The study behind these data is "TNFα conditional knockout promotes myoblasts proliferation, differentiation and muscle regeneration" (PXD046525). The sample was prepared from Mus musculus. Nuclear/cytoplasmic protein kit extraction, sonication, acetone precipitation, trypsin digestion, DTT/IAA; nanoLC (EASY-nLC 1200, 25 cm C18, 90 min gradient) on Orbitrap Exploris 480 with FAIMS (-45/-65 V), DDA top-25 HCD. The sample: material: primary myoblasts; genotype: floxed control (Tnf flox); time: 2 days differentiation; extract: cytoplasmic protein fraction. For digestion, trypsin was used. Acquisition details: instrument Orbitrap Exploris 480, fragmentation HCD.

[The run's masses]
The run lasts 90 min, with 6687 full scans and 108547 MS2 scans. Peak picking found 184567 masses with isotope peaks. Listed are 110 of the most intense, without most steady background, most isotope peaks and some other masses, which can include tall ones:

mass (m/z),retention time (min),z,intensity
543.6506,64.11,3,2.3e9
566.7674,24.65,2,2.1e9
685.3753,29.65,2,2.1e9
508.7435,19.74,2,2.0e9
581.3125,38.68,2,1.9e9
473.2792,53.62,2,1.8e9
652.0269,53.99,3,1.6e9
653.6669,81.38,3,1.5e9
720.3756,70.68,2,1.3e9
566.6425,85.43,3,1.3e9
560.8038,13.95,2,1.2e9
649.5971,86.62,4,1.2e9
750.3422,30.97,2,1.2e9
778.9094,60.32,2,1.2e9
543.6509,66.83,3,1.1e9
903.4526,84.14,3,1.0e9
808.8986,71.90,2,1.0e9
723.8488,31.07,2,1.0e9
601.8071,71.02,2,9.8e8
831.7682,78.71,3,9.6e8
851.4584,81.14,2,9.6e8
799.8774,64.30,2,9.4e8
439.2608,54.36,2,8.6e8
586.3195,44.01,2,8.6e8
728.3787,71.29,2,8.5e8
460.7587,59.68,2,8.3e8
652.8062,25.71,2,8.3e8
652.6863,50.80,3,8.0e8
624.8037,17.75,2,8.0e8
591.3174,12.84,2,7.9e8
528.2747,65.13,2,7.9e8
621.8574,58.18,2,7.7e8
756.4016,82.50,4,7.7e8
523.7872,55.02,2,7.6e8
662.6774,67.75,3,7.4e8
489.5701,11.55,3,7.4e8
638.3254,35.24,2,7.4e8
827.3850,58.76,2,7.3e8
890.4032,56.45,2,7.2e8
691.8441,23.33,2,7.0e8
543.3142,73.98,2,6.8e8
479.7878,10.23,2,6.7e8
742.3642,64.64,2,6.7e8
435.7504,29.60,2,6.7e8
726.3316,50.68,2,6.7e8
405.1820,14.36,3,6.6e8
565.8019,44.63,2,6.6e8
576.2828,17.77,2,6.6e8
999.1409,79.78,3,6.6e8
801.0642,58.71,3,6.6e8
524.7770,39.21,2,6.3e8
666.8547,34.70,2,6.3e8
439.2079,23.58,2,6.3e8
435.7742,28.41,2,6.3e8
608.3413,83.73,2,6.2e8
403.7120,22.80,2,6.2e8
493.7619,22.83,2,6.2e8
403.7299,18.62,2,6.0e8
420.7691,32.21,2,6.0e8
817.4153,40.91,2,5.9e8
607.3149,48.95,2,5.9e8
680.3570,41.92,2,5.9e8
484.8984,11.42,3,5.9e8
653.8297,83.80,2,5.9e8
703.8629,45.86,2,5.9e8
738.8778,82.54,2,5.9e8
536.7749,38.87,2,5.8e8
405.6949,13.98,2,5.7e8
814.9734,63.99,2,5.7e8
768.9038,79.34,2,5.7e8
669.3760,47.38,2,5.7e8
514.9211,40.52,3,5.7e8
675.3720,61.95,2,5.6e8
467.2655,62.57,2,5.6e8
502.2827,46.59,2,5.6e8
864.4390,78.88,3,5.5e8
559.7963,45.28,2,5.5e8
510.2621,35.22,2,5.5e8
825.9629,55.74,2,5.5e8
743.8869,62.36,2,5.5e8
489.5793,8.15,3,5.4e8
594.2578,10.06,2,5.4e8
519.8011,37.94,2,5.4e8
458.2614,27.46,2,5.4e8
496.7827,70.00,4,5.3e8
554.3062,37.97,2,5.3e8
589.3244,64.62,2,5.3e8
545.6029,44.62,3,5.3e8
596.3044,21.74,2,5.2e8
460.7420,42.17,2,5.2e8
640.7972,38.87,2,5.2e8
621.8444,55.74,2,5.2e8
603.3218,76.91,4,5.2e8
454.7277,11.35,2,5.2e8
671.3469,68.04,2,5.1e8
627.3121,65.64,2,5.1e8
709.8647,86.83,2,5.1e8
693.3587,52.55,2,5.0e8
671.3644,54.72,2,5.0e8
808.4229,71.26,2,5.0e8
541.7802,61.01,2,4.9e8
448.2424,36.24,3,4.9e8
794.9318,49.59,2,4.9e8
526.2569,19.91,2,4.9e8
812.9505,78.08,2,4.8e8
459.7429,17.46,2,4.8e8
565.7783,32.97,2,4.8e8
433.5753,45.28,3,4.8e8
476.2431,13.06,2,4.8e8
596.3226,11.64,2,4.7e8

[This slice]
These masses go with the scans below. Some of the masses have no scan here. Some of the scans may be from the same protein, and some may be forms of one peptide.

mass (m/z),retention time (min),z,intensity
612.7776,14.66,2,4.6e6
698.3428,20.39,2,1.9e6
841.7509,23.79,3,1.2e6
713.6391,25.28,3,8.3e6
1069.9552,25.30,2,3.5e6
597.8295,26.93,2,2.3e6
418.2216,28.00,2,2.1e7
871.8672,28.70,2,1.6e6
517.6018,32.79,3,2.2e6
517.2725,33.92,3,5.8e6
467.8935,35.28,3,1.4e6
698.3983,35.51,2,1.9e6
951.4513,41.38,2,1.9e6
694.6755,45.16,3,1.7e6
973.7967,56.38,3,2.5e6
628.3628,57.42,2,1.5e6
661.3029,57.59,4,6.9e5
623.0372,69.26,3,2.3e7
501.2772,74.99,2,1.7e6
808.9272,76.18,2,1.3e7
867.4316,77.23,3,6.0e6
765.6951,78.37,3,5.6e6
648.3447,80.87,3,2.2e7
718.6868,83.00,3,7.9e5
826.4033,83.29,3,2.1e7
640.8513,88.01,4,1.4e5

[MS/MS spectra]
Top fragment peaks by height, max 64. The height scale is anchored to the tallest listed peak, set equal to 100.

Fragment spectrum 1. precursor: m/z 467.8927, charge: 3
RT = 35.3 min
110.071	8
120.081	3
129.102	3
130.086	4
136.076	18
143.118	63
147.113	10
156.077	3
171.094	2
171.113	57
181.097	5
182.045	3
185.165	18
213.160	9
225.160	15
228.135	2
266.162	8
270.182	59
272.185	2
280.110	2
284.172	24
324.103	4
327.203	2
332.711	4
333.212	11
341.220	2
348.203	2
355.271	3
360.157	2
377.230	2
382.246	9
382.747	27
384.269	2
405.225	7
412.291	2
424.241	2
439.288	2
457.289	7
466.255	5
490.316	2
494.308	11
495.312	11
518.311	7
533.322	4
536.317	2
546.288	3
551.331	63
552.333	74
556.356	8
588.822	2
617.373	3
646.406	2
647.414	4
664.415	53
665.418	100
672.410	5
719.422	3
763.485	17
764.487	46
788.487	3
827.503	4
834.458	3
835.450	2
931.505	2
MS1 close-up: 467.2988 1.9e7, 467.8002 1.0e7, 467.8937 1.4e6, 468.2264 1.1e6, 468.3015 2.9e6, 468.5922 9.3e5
Best candidate: YC(cam)FPN(deam)YVGRPK [90%]
Annotated peaks: 136.076 immonium Y; 147.113 y1+; 556.356 y5+; 457.289 y4+; 466.255 y8++; 324.103 b2+; 130.086 y1-NH3+; 834.458 y7+; 120.081 immonium F; 719.422 y6+; 129.102 y1-H2O+; 931.505 y8+

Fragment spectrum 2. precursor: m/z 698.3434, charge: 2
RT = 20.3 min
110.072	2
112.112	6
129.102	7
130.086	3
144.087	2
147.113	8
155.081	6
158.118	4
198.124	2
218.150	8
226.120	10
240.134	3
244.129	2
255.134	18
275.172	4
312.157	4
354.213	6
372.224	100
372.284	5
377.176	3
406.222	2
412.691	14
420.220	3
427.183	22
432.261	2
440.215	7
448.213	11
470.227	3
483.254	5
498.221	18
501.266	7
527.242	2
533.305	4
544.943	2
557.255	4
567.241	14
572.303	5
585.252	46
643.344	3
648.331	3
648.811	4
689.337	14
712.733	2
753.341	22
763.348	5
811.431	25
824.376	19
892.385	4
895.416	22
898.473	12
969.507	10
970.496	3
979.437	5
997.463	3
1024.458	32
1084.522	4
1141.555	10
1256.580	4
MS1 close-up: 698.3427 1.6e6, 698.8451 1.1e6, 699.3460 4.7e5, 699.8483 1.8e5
Best candidate: QEVPTGDPAEPGAK [80%]
Annotated peaks: 372.224 y4+; 1024.458 b10+; 895.416 b9+; 824.376 b8+; 689.337 precursor-H2O++; 412.691 y9-NH3++; 226.120 int(PGA); 147.113 y1+; 218.150 y2+; 501.266 y5+; 129.102 y1-H2O+; 155.081 int(PG); 354.213 y4-H2O+; 483.254 y5-H2O+; 572.303 y6+; 275.172 y3+; 130.086 y1-NH3+

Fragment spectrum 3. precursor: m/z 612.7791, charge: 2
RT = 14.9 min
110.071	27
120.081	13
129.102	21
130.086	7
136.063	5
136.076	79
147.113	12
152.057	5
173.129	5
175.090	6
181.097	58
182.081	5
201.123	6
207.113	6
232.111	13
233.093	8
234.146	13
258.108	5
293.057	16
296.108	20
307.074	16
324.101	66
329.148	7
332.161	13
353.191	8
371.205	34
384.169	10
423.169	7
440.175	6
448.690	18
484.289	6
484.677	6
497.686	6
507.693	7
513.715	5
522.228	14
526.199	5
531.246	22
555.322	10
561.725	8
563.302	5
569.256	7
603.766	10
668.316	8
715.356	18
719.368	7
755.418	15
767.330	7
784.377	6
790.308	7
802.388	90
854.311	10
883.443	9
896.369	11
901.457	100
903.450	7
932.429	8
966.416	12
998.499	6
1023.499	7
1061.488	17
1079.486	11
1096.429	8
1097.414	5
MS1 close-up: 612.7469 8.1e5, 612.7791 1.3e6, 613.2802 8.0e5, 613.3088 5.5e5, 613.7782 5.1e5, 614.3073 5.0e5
Best candidate: no confident match

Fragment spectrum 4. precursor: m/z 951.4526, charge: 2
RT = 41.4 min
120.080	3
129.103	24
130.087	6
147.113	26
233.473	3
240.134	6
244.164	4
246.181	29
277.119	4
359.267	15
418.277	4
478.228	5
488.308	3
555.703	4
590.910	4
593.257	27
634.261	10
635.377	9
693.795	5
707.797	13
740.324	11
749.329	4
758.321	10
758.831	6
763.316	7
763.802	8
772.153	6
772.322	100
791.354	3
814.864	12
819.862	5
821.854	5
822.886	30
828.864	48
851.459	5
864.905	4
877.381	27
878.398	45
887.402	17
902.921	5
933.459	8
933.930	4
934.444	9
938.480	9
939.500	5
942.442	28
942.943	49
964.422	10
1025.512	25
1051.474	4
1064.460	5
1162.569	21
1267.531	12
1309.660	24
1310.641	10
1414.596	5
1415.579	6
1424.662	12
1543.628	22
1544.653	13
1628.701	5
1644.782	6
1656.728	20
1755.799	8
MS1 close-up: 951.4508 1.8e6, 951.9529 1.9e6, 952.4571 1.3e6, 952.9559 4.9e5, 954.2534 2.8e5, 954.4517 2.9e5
Best candidate: KEGYDFHSSSEFEIVK [99%]
Annotated peaks: 772.322 b13++; 942.943 precursor-NH3++; 828.864 b14++; 878.398 b15++; 822.886 y14++; 246.181 y2+; 942.442 precursor-H2O++; 877.381 b7+; 593.257 b5+; 147.113 y1+; 1025.512 y9+; 129.103 y1-H2O+; 1309.660 y11+; 1543.628 b13+; 1162.569 y10+; 1656.728 b14+; 887.402 y15++; 359.267 y3+; 707.797 b12++; 1424.662 y12+; 1267.531 b11+; 740.324 b6+; 634.261 b11++; 964.422 b8+; 635.377 y5+; 938.480 y8+; 1755.799 b15+; 763.802 b13-NH3++; 763.316 b13-H2O++; 130.087 y1-NH3+; 240.134 b2-H2O+; 1644.782 y14+; 478.228 b4+; 819.862 b14-H2O++; 1414.596 b12+; 851.459 y7+; 277.119 int(EF); 488.308 y4+; 120.080 immonium F

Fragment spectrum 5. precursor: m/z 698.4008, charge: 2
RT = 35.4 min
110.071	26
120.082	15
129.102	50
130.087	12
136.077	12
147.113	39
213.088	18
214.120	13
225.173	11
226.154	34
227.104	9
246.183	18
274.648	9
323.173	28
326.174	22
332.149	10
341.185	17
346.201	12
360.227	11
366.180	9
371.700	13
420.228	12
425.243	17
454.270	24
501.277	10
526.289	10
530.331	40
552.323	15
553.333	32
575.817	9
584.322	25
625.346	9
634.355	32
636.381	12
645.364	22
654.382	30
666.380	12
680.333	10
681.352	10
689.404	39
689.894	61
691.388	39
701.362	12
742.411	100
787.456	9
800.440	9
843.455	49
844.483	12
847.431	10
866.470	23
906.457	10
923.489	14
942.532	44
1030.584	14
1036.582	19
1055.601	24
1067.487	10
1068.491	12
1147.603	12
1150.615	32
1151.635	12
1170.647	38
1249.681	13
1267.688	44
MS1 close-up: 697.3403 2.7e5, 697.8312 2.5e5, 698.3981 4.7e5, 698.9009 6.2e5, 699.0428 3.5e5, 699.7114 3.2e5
Best candidate: KPDIVTPN(deam)GLNVK [90%]
Annotated peaks: 742.411 y7+; 689.894 precursor-NH3++; 129.102 y1-H2O+; 843.455 y8+; 1267.688 y12+; 942.532 y9+; 530.331 y5+; 147.113 y1+; 689.404 precursor-H2O++; 1170.647 y11+; 226.154 b2+; 553.333 b5+; 1150.615 b11+; 634.355 y12++; 654.382 b6+; 323.173 b3-H2O+; 1055.601 y10+; 454.270 b4+; 866.470 b8+; 645.364 y6+; 326.174 int(PDI); 1036.582 b10+; 213.088 int(PD); 246.183 y2+; 341.185 b3+; 425.243 int(PDIV); 923.489 b9+; 1249.681 b12+; 214.120 int(NV); 636.381 b6-H2O+; 130.087 y1-NH3+; 360.227 y3+; 526.289 int(PDIVT); 906.457 b9-NH3+; 625.346 b12++; 575.817 b11++

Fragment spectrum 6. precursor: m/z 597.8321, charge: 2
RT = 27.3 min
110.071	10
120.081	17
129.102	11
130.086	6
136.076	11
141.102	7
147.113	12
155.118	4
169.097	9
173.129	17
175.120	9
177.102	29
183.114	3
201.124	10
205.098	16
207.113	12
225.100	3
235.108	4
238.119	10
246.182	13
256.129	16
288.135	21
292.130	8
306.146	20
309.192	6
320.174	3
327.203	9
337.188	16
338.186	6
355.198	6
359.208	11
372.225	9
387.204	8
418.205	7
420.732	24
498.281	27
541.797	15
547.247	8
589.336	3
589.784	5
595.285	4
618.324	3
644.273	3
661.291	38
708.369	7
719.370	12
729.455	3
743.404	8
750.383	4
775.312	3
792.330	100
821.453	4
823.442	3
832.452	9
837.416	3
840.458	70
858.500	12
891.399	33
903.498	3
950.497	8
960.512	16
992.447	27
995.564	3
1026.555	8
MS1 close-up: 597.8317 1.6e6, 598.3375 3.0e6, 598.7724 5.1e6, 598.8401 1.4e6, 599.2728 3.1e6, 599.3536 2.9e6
Best candidate: PASVPPSPSLSR [70%]
Annotated peaks: 840.458 y8+; 420.732 y8++; 337.188 b4-H2O+; 256.129 b3+; 238.119 b3-H2O+; 169.097 b2+; 175.120 y1+; 327.203 a4+; 743.404 y7+; 1026.555 y10+; 141.102 a2+; 355.198 b4+; 618.324 b7-H2O+

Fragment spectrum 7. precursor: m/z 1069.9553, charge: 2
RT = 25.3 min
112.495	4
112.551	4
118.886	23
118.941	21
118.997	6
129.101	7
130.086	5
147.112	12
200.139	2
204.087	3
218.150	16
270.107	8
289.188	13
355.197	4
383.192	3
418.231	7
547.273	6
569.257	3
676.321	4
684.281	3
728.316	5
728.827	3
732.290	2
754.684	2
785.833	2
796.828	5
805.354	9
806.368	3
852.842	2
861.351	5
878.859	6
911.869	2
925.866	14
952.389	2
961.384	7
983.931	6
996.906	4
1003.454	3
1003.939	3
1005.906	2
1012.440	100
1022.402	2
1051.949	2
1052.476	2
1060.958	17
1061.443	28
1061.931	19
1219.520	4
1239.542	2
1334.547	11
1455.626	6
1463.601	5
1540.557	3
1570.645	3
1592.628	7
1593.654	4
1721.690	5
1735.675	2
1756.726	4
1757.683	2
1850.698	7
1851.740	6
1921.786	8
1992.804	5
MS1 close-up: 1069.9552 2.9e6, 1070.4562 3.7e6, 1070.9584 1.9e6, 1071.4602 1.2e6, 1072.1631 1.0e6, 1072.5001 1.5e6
Best candidate: DGPLGEDSERYDEEEEAAK [99%]
Annotated peaks: 1012.440 y18++; 1061.443 precursor-NH3++; 1060.958 precursor-H2O++; 218.150 y2+; 925.866 b16++; 289.188 y3+; 147.112 y1+; 1334.547 b12+; 805.354 y7+; 270.107 b3+; 1921.786 b17+; 961.384 b17++; 1850.698 b16+; 418.231 y4+; 1592.628 b14+; 129.101 y1-H2O+; 547.273 y5+; 1455.626 y12+; 983.931 y17++; 878.859 y15++; 861.351 b15++; 796.828 b14++; 1721.690 b15+; 1463.601 b13+; 1992.804 b18+; 728.316 y12++; 130.086 y1-NH3+; 355.197 a4+; 1756.726 y15+; 1219.520 b11+; 996.906 b18++; 676.321 y6+; 383.192 b4+; 569.257 b6+; 684.281 b7+; 1570.645 y13+; 1003.939 y18-NH3++; 1003.454 y18-H2O++; 785.833 y13++; 952.389 b17-H2O++; 200.139 y2-H2O+; 852.842 b15-NH3++; 1239.542 y10+; 732.290 b13++

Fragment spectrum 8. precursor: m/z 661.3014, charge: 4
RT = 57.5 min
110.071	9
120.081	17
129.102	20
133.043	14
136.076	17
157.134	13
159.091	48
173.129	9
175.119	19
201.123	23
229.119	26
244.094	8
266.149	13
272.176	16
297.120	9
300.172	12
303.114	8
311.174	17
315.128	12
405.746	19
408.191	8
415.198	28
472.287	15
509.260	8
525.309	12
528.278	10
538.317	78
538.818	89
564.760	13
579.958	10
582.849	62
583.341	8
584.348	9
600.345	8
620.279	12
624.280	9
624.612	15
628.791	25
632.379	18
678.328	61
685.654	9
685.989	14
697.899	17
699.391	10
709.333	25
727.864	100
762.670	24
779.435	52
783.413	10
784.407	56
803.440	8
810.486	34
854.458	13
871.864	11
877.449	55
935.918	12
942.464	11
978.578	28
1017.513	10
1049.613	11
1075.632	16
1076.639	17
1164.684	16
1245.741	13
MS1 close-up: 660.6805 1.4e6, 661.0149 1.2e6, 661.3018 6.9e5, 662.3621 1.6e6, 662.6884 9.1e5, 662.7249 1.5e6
Best candidate: EGGLC(cam)AALKEEC(cam)C(cam)FYADHTGVVR [90%]
Annotated peaks: 709.333 y18+++; 762.670 y19+++; 175.119 y1+; 136.076 immonium Y; 120.081 immonium F; 624.612 y15+++ isotope; 685.989 y17+++ isotope; 133.043 immonium C(cam); 854.458 y8+; 935.918 y15++; 871.864 y14++; 783.413 y7+; 1017.513 y9+; 624.280 y15+++; 110.071 immonium H; 685.654 y17+++; 509.260 y9++; 244.094 b3+
Probable co-eluting peptide: ALQDMSSTAPPAPLQPSIR, 3+, precursor 660.68. Ions: 472.287 y4+; 600.345 y5+; 810.486 y7+; 978.578 y9+; 1075.632 y10+

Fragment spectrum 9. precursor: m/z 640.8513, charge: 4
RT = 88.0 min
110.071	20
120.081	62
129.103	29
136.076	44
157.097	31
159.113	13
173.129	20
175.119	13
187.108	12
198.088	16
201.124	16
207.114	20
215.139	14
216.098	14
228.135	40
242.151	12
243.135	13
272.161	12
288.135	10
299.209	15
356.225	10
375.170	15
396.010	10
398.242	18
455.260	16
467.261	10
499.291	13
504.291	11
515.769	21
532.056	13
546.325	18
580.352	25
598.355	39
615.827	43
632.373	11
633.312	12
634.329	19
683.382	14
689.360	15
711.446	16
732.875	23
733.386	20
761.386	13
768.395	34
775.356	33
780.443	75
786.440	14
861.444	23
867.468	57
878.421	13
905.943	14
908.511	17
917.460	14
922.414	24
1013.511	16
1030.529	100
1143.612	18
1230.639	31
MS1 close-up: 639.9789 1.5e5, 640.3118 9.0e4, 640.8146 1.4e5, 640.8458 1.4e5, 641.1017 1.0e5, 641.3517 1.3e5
Best candidate: VGAVASLIQSVASFSIYSPHTGIQK [99%]
Annotated peaks: 1030.529 y9+; 780.443 y7+; 120.081 immonium F; 867.468 y8+; 136.076 immonium Y; 615.827 y11++; 228.135 b3+; 598.355 b7+; 768.395 y14++; 157.097 b2+; 1230.639 y11+; 129.103 a2+; 580.352 b7-H2O+; 732.875 y13++; 861.444 y16++; 515.769 y9++; 173.129 int(SL-CO); 110.071 immonium H; 634.329 int(PHTGIQ); 1143.612 y10+; 546.325 y5+; 398.242 b5+; 908.511 b10-H2O+; 198.088 int(QS-H2O); 201.124 int(SL); 1013.511 y9-NH3+; 711.446 b8+; 689.360 y12++; 216.098 int(QS); 683.382 y6+; 159.113 int(SV-CO); 272.161 int(ASL); 187.108 int(SV); 242.151 int(IQ); 467.261 b6-H2O+

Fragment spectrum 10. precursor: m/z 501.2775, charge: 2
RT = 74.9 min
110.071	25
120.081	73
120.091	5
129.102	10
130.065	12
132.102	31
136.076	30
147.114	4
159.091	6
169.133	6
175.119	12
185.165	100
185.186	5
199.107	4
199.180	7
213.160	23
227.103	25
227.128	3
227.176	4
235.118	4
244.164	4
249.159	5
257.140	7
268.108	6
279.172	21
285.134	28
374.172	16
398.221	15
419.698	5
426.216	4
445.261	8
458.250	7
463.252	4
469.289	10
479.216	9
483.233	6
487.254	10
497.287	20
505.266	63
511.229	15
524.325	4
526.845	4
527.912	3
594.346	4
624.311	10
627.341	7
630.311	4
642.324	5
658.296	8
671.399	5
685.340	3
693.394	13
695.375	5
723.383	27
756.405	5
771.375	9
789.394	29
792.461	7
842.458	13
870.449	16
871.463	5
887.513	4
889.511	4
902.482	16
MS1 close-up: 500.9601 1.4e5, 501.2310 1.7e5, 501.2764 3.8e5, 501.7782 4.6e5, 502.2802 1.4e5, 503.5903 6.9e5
Best candidate: VIFHPEFL [99%]
Annotated peaks: 185.165 a2+; 120.081 immonium F; 505.266 y4+; 132.102 y1+; 789.394 y6+; 285.134 int(FH); 723.383 b6+; 110.071 immonium H; 227.103 int(PE); 213.160 b2+; 279.172 y2+; 497.287 b4+; 902.482 y7+; 870.449 b7+; 374.172 int(PEF); 511.229 int(FHPE); 398.221 int(IFH); 842.458 a7+; 624.311 y5-H2O+; 487.254 y4-H2O+; 469.289 a4+; 771.375 y6-H2O+; 257.140 int(FH-CO); 642.324 y5+; 235.118 int(HP); 594.346 b5+; 199.107 int(PE-CO)

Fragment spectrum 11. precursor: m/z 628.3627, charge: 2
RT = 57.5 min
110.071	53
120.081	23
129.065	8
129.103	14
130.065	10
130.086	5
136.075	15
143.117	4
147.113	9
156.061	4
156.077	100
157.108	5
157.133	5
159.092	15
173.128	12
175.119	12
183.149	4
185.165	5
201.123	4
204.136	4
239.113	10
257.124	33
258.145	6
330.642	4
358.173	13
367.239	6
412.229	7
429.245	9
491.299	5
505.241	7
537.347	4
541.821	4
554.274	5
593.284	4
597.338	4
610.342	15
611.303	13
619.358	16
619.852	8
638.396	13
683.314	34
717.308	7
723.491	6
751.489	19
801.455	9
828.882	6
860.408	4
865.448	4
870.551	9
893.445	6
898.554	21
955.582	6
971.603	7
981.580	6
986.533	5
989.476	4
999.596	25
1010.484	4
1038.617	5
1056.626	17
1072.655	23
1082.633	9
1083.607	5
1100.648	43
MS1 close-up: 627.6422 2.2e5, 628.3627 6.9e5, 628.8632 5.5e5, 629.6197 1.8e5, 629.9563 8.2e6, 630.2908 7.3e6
Best candidate: RLPVATIFTTH [99%]
Annotated peaks: 156.077 y1+; 110.071 immonium H; 1100.648 b10+; 257.124 y2+; 999.596 b9+; 1072.655 a10+; 120.081 immonium F; 898.554 b8+; 751.489 b7+; 619.358 precursor-H2O++; 638.396 b6+; 358.173 y3+; 239.113 y2-H2O+; 1082.633 b10-H2O+; 870.551 a8+; 619.852 precursor-NH3++; 971.603 a9+; 505.241 y4+; 723.491 a7+; 367.239 b3+; 981.580 b9-H2O+; 1083.607 b10-NH3+; 491.299 b9-H2O++; 986.533 y9+; 537.347 b5+; 541.821 b10-H2O++

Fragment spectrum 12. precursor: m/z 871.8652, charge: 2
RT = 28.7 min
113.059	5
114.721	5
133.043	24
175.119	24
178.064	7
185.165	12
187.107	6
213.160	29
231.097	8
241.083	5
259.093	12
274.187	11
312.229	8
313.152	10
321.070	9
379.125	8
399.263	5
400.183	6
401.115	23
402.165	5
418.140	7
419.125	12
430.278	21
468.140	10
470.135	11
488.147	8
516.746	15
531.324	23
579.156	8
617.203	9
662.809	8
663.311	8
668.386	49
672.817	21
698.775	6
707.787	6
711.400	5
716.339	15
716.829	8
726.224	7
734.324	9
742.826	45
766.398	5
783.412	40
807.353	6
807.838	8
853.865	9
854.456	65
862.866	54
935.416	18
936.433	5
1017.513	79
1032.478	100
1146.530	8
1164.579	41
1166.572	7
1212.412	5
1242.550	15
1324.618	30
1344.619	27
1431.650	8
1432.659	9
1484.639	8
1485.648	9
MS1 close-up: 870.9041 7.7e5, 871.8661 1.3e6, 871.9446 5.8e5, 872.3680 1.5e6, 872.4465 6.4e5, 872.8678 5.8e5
Against scan 8, the neutral mass is about 899.46 Da lighter. Recurring here: scan 8's y1+, y7+, y8+ and y9+.
Best candidate: EEC(cam)C(cam)FYADHTGVVR [99%]
Annotated peaks: 1017.513 y9+; 854.456 y8+; 862.866 precursor-H2O++; 668.386 y6+; 742.826 y12++; 1164.579 y10+; 783.412 y7+; 1324.618 y11+; 133.043 immonium C(cam); 175.119 y1+; 531.324 y5+; 401.115 b3-H2O+; 430.278 y4+; 419.125 b3+; 259.093 b2+; 274.187 y2+; 468.140 int(C(cam)C(cam)F); 1485.648 y12+ isotope; 321.070 int(C(cam)C(cam)); 579.156 b4+; 663.311 y11++ isotope; 662.809 y11++; 231.097 a2+; 1484.639 y12+; 726.224 b5+; 807.353 y13++; 241.083 b2-H2O+; 1212.412 b9+
Probable co-eluting peptide: VLVSPTNPPGATSSC(cam)QK, 2+, precursor 871.94. Ions: 213.160 b2+; 312.229 b3+; 399.263 b4+; 711.400 b7+; 1032.478 y10+; 1146.530 y11+; 1344.619 y13+; 1431.650 y14+

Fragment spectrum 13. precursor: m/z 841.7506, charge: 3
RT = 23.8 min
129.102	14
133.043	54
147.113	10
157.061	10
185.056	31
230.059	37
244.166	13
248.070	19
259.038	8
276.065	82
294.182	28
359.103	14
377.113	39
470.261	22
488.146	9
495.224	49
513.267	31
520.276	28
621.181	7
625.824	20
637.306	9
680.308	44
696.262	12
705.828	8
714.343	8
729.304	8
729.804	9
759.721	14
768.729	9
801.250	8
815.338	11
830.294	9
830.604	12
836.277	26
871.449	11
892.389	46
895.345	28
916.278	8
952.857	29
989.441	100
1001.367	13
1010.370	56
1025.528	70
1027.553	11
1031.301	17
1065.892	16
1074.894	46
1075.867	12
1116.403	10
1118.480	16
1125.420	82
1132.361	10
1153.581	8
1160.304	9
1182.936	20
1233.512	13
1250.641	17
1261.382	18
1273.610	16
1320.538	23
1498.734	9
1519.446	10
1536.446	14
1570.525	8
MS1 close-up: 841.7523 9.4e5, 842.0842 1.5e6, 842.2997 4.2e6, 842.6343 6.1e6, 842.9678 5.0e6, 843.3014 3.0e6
Best candidate: KELQAEATSSNNPGAPGTNSVPEPK [90%]
Annotated peaks: 1025.528 y10+; 513.267 y10++; 470.261 y4+; 625.824 y13++; 1250.641 y13+; 1273.610 b12+; 129.102 y1-H2O+; 244.166 y2+; 871.449 b8+; 147.113 y1+; 637.306 b12++; 1153.581 y12+; 714.343 b14++; 705.828 b14-NH3++
Probable co-eluting peptide: C(cam)DTEDDC(cam)GDHSDEPPDC(cam)PEFK, 3+, precursor 842.30. Ions: 276.065 b2+; 294.182 y2+; 377.113 b3+; 520.276 y4+; 621.181 b5+; 680.308 y5+; 892.389 y7+; 989.441 y8+; 1118.480 y9+; 1233.512 y10+; 1320.538 y11+; 1536.446 b13+

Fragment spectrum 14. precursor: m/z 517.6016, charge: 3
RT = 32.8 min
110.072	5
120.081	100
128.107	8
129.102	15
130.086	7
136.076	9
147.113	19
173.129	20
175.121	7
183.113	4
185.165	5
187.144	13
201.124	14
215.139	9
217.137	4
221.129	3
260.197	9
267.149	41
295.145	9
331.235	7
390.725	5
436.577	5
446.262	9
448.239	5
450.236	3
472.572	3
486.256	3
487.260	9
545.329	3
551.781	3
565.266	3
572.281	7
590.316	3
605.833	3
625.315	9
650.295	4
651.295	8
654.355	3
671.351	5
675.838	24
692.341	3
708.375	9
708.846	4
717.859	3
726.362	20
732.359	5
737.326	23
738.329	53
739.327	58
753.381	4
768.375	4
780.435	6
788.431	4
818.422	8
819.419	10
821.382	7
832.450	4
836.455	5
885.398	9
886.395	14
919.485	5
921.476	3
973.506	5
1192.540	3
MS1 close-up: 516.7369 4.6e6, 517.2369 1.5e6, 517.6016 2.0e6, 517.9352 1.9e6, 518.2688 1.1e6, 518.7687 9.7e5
Best candidate: VTTFEHQYVN(deam)AIK [99%]
Annotated peaks: 120.081 immonium F; 675.838 y11++; 173.129 a2+; 726.362 y12++; 147.113 y1+; 129.102 y1-H2O+; 201.124 b2+; 819.419 y7-NH3+; 625.315 y10++; 487.260 y8++; 136.076 immonium Y; 446.262 y4+; 260.197 y2+; 331.235 y3+; 130.086 y1-NH3+; 973.506 y8+; 110.072 immonium H; 836.455 y7+; 183.113 b2-H2O+; 545.329 y5+; 551.781 y9++

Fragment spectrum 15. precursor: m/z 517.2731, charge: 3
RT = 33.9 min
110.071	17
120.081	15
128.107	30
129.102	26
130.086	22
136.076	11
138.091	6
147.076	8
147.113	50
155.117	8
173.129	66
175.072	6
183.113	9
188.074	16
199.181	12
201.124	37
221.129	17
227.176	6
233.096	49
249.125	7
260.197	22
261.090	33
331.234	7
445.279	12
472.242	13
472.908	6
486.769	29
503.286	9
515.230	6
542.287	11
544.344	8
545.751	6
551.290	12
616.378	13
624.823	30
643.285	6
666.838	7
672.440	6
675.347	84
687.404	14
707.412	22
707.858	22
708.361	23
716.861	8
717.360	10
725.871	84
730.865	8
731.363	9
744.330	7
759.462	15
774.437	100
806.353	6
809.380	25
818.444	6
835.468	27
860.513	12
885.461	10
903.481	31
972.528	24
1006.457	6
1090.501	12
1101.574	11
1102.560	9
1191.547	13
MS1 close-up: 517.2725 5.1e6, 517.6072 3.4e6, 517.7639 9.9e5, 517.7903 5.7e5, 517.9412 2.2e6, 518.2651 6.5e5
Relative to scan 14, this peptide measures about 0.99 Da lighter. Shared peaks include scan 14's b2+, y1+, y2+ and y3+. Shifted by that mass, divided by the ion's charge: scan 14's y4+ to 445.279, y5+ to 544.344, y7+ to 835.468, y8+ to 972.528, y8++ to 486.769.
Best candidate: VTTFEHQYVNAIK [99%]
Annotated peaks: 725.871 y12++; 675.347 y11++; 173.129 a2+; 147.113 y1+; 201.124 b2+; 624.823 y10++; 486.769 y8++; 835.468 y7+; 129.102 y1-H2O+; 972.528 y8+; 260.197 y2+; 707.412 y6+; 130.086 y1-NH3+; 110.071 immonium H; 221.129 int(TF-CO); 120.081 immonium F; 445.279 y4+; 551.290 y9++; 542.287 y9-H2O++; 1101.574 y9+; 136.076 immonium Y; 717.360 y12-NH3++; 183.113 b2-H2O+; 544.344 y5+; 716.861 y12-H2O++; 331.234 y3+; 249.125 int(TF); 666.838 y11-NH3++; 1006.457 b8+; 818.444 y7-NH3+; 515.230 int(TFEH)
Probable co-eluting peptide: MESALDQLK, 2+, precursor 517.76. Ions: 261.090 b2+; 503.286 y4+; 687.404 y6+; 774.437 y7+; 903.481 y8+

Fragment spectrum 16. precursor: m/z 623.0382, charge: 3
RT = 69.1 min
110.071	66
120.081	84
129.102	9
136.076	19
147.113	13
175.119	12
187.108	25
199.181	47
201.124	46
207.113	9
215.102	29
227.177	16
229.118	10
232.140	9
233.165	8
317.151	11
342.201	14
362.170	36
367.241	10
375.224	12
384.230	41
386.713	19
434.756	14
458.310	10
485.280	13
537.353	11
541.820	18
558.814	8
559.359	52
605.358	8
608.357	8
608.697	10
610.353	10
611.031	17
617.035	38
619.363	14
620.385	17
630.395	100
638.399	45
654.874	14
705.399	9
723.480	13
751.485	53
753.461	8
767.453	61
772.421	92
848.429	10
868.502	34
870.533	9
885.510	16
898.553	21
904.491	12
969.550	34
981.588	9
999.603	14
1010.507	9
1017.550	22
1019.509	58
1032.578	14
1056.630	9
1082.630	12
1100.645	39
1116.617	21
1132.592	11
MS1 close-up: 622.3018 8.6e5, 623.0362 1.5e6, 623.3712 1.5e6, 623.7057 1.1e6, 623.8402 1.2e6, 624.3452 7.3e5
Compared with scan 11, this peptide measures about 611.38 Da heavier. Recurring here: scan 11's b3+, b5+, b6+, b7+, b8+, b9+ and b10+. Shifted by that mass: scan 11's y1+ to 767.453 (y7+ here), y2+ to 868.502 (y8+ here), y3+ to 969.550 (y9+ here), y4+ to 1116.617 (y10+ here).
Best candidate: RLPVATIFTTHATLLGR [99%]
Annotated peaks: 630.395 y6+; 120.081 immonium F; 110.071 immonium H; 767.453 y7+; 751.485 b7+; 559.359 y5+; 199.181 int(LL-CO); 638.399 b6+; 384.230 y7++; 1100.645 b10+; 617.035 precursor-H2O+++; 969.550 y9+; 868.502 y8+; 1116.617 y10+; 898.553 b8+; 541.820 b10-H2O++; 620.385 b6-H2O+; 227.177 int(LL); 999.603 b9+; 619.363 b11++; 654.874 b12++; 434.756 y8++; 485.280 y9++; 175.119 y1+; 1082.630 b10-H2O+; 375.224 y7-H2O++; 537.353 b5+; 367.241 b3+; 610.353 b11-H2O++; 458.310 y4+; 705.399 b13++; 981.588 b9-H2O+; 232.140 y2+; 558.814 y10++

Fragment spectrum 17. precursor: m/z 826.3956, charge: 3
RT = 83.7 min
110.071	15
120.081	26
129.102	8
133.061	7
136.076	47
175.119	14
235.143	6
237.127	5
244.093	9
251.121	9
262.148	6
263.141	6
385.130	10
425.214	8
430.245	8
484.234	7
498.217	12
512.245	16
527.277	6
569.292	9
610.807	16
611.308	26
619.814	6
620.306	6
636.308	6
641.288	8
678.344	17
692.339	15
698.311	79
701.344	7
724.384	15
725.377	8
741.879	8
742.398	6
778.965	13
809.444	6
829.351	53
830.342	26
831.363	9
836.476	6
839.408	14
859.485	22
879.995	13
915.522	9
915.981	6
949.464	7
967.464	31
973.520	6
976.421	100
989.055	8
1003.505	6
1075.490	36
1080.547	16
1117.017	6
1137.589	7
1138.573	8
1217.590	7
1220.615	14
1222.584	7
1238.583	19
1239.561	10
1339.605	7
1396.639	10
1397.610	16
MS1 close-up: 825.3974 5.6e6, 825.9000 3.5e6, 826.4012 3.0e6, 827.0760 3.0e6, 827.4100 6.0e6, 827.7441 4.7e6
Best candidate: SC(cam)HILLDQLGTYVFMGESYSR at M+1 [99%]
Annotated peaks: 976.421 y8+; 698.311 y6+; 829.351 y7+; 136.076 immonium Y; 1075.490 y9+; 967.464 b8+; 611.308 b5+; 120.081 immonium F; 1238.583 precursor++; 512.245 y4+; 1080.547 b9+; 610.807 b11-H2O++; 724.384 b6+; 110.071 immonium H; 692.339 b12-H2O++; 839.408 b7+; 175.119 y1+; 1220.615 b11-H2O+; 498.217 b4+; 1396.639 y12+; 385.130 b3+; 569.292 b10++; 244.093 int(DQ); 741.879 b13-H2O++; 641.288 y5+; 425.214 y3+; 1137.589 b10+; 484.234 b8++; 1339.605 y11+; 701.344 b12++; 949.464 b8-H2O+; 619.814 b11++; 263.141 int(YV); 262.148 y2+; 235.143 int(YV-CO)

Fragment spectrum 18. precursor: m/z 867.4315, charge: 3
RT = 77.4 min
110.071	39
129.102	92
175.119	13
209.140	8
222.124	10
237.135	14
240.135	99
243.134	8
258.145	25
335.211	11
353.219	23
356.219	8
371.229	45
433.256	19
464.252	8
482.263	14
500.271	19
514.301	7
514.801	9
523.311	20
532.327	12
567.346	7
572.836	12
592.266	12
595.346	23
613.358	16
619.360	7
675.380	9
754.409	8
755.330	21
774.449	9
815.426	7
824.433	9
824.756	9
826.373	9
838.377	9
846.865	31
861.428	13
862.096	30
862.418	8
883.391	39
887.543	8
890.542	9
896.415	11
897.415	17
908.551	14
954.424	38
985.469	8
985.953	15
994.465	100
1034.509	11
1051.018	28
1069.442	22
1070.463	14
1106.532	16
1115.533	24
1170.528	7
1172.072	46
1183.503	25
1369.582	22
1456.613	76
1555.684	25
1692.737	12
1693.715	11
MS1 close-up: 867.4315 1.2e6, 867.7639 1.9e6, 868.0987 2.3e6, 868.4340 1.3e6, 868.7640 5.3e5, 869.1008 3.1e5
Best candidate: EKLELPVVHVSWNDAGAYC(cam)AWR [99%]
Annotated peaks: 994.465 y17++; 240.135 b2-H2O+; 1456.613 y12+; 1172.072 y20++; 371.229 b3+; 883.391 y7+; 110.071 immonium H; 954.424 y8+; 846.865 y14++; 1051.018 y18++; 1183.503 y10+; 1555.684 y13+; 258.145 b2+; 1115.533 y19++; 353.219 b3-H2O+; 595.346 b5-H2O+; 1069.442 y9+; 1369.582 y11+; 755.330 y5+; 523.311 b9++; 500.271 b4+; 433.256 int(PVVH); 613.358 b5+; 1106.532 y19-H2O++; 985.953 y17-NH3++; 482.263 b4-H2O+; 237.135 int(VH); 908.551 b8+; 861.428 precursor-H2O+++; 175.119 y1+; 592.266 y4+; 572.836 b10++; 1692.737 y14+; 532.327 int(PVVHV); 896.415 y15++; 890.542 b8-H2O+; 514.801 b9-NH3++; 826.373 y6+; 243.134 int(LE); 356.219 int(LEL); 209.140 int(VH-CO); 985.469 y17-H2O++; 514.301 b9-H2O++; 815.426 b14-NH3++; 619.360 int(PVVHVS)

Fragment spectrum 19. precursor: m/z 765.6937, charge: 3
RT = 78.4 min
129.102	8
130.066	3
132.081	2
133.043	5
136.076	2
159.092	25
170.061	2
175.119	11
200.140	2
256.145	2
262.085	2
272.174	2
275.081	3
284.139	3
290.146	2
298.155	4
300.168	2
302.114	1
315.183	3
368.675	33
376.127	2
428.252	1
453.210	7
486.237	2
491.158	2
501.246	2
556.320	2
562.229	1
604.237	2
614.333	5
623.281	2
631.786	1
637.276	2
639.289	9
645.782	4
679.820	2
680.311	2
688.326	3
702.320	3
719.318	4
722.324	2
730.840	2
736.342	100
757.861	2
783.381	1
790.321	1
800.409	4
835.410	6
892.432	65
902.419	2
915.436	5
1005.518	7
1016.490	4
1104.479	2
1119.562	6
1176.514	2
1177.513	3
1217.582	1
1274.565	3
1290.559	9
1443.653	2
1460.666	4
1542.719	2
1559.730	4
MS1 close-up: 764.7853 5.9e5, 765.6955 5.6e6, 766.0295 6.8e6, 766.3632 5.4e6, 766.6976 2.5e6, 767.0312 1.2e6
Best candidate: WKGELWDTC(cam)NIGVPWYDR [99%]
Annotated peaks: 736.342 y5+; 892.432 y7+; 368.675 y5++; 159.092 immonium W; 175.119 y1+; 639.289 y4+; 1290.559 b10+; 453.210 y3+; 1005.518 y8+; 835.410 y6+; 1119.562 y9+; 915.436 b7+; 133.043 immonium C(cam); 614.333 b5+; 298.155 b2-NH3+; 719.318 y5-NH3+; 800.409 b6+; 1559.730 b13+; 645.782 b10++; 1016.490 b8+; 1460.666 b12+; 275.081 int(C(cam)N); 702.320 b11++; 284.139 int(PW); 315.183 b2+; 1177.513 b9+ isotope; 256.145 int(PW-CO); 1176.514 b9+; 637.276 b10-NH3++; 722.324 b12-NH3++; 501.246 b4+; 376.127 int(TC(cam)N); 730.840 b12++; 136.076 immonium Y; 491.158 int(DTC(cam)N); 262.085 int(TC(cam)); 486.237 int(GELW); 1542.719 b13-NH3+; 290.146 y2+; 631.786 y10-NH3++; 562.229 int(PWYD); 302.114 int(WD); 428.252 int(KGEL); 783.381 b6-NH3+

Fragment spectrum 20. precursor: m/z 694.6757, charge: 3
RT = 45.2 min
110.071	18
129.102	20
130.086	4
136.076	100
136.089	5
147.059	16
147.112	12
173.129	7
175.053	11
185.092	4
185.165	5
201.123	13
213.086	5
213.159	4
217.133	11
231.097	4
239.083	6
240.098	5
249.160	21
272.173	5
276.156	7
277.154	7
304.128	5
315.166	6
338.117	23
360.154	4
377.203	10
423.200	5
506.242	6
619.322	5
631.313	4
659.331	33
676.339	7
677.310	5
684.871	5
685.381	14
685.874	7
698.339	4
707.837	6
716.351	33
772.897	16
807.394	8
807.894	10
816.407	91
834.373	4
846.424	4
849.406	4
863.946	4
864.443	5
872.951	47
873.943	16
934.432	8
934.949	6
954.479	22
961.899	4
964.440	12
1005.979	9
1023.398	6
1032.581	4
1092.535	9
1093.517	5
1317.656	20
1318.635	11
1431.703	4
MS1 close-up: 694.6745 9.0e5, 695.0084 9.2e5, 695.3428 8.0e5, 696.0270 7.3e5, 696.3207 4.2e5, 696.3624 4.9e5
Best candidate: ACYLSINPQKDETLETEK [99%]
Annotated peaks: 136.076 immonium Y; 816.407 y14++; 872.951 y15++; 659.331 y11++; 716.351 y12++; 338.117 b3+; 954.479 y16++; 249.160 int(YL-CO); 1317.656 y11+; 129.102 y1-H2O+; 147.059 a2+; 772.897 y13++; 201.123 int(LS); 964.440 y8+; 147.112 y1+; 175.053 b2+; 377.203 y3+; 807.894 y14-NH3++; 1005.979 y17++; 1092.535 y9+; 807.394 y14-H2O++; 276.156 y2+; 277.154 int(YL); 173.129 int(LS-CO); 315.166 int(SIN); 506.242 y4+; 707.837 y12-NH3++; 619.322 y5+; 213.086 int(ET-H2O); 864.443 y15-NH3++; 231.097 int(ET); 863.946 y15-H2O++; 849.406 y7+; 1431.703 y12+; 130.086 y1-NH3+

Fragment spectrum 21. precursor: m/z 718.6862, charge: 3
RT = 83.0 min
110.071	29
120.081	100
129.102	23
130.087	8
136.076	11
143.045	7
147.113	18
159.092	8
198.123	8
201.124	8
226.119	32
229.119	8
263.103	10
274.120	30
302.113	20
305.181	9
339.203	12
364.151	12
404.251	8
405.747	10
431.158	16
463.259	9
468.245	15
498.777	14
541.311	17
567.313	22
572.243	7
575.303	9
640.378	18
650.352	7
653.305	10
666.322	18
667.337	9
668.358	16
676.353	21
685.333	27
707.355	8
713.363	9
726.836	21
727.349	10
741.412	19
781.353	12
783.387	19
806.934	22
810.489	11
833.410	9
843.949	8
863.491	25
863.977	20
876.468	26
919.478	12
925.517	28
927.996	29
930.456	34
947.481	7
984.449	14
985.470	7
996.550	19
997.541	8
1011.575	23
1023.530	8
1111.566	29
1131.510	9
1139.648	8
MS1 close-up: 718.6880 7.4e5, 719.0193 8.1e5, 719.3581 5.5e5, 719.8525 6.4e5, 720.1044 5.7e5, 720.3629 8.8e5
Best candidate: ASHFELPSDFFSLTAEEVK [90%]
Annotated peaks: 120.081 immonium F; 110.071 immonium H; 685.333 b6+; 876.468 y8+; 129.102 y1-H2O+; 676.353 y6+; 783.387 y14-NH3++; 147.113 y1+; 984.449 b9+; 575.303 y5+; 1131.510 b10+; 130.087 y1-NH3+; 1023.530 y9+; 572.243 b5+

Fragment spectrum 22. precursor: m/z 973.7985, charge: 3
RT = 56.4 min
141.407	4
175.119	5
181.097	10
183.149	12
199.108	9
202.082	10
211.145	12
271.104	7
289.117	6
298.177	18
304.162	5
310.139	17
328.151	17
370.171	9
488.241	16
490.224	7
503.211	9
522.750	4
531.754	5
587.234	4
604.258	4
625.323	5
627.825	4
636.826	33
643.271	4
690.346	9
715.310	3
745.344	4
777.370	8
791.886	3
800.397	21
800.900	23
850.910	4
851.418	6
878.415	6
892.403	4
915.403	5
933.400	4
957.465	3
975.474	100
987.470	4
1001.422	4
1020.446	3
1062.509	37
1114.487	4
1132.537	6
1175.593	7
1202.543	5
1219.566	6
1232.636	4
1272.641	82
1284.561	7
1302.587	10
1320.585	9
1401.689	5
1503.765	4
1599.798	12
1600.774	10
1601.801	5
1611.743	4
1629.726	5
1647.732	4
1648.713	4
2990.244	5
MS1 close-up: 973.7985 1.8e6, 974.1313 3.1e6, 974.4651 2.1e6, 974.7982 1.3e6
Best candidate: SNSVDTGPSSSLSTPTEPLSPTSSLGEER [99%]
Annotated peaks: 975.474 y9+; 1272.641 y12+; 1062.509 y10+; 636.826 y12++; 800.900 y15++ isotope; 800.397 y15++; 298.177 int(PLS); 310.139 int(PTE-H2O); 328.151 int(PTE); 488.241 y9++; 183.149 int(PL-CO); 1599.798 y15+; 211.145 int(PL); 181.097 int(TP-H2O); 202.082 b2+; 1302.587 b14-H2O+; 1320.585 b14+; 690.346 y6+; 370.171 b4-H2O+; 199.108 int(TP); 503.211 b5+; 777.370 y7+; 490.224 y4+; 271.104 b3-H2O+; 1175.593 y11+; 289.117 b3+; 878.415 y8+; 851.418 y16++ isotope; 1401.689 y13+; 531.754 y10++; 625.323 int(PTEPLS); 175.119 y1+; 1629.726 b17-H2O+; 304.162 y2+; 1647.732 b17+; 1114.487 b12-H2O+; 1001.422 b11-H2O+; 522.750 y10-H2O++; 627.825 y12-H2O++; 643.271 b7-H2O+; 850.910 y16++; 604.258 b6+; 587.234 b6-NH3+; 791.886 y15-NH3++; 957.465 y9-H2O+

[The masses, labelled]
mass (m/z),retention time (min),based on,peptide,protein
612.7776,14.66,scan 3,unknown,-
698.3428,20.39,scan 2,QEVPTGDPAEPGAK (uncertain),"Dus3l, if the peptide is right"
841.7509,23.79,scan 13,KELQAEATSSNNPGAPGTNSVPEPK,Ubxn6
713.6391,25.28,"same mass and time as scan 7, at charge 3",DGPLGEDSERYDEEEEAAK,Gys1
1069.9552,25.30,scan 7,DGPLGEDSERYDEEEEAAK,Gys1
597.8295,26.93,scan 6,PASVPPSPSLSR (uncertain),"Gys1, if the peptide is right"
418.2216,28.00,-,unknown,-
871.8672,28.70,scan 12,EEC(cam)C(cam)FYADHTGVVR,MLV-related proviral Env polyprotein (P10404)
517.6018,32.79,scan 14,VTTFEHQYVN(deam)AIK,Gna11
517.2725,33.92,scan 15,VTTFEHQYVNAIK,Gna11
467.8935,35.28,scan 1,YC(cam)FPN(deam)YVGRPK,Actr1a (or a close relative)
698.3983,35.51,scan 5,KPDIVTPN(deam)GLNVK,Gys1
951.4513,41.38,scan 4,KEGYDFHSSSEFEIVK,Actr1a
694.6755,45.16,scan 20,ACYLSINPQKDETLETEK,Actr1a
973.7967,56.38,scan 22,SNSVDTGPSSSLSTPTEPLSPTSSLGEER,Gys1
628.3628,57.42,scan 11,RLPVATIFTTH,Gys1
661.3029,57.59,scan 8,EGGLC(cam)AALKEEC(cam)C(cam)FYADHTGVVR,MLV-related proviral Env polyprotein (P10404)
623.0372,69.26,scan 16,RLPVATIFTTHATLLGR,Gys1
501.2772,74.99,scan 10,VIFHPEFL,Gys1
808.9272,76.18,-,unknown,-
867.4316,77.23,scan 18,EKLELPVVHVSWNDAGAYC(cam)AWR,Sumf2
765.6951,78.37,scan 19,WKGELWDTC(cam)NIGVPWYDR,Gys1
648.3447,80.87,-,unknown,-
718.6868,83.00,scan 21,ASHFELPSDFFSLTAEEVK,Ubxn6
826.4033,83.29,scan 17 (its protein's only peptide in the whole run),SC(cam)HILLDQLGTYVFMGESYSR at M+1,Unc5b (rests on one peptide)
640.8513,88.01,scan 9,VGAVASLIQSVASFSIYSPHTGIQK,Cpq

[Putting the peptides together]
- Scans 1, 4 and 20: 3 peptides of Alpha-centractin (Actr1a, P61164). These scans cover residues 33-43, 200-215 and 221-238 of its 376 residues. 1 of the peptides could also come from a close relative.
- Scans 5, 7, 10, 11, 16, 19 and 22: 7 peptides of Glycogen [starch] synthase, muscle (Gys1, Q9Z1E4). These scans cover residues 129-146, 195-211, 273-285, 475-482, 665-683 and 709-737 of its 738 residues. Scan 6 may belong here too.
- Scans 8 and 12: 2 peptides of MLV-related proviral Env polyprotein (P10404). These scans cover residues 522-544 of its 641 residues.
- Scans 13 and 21: 2 peptides of UBX domain-containing protein 6 (Ubxn6, Q99PL6). These scans cover residues 85-109 and 283-301 of its 442 residues.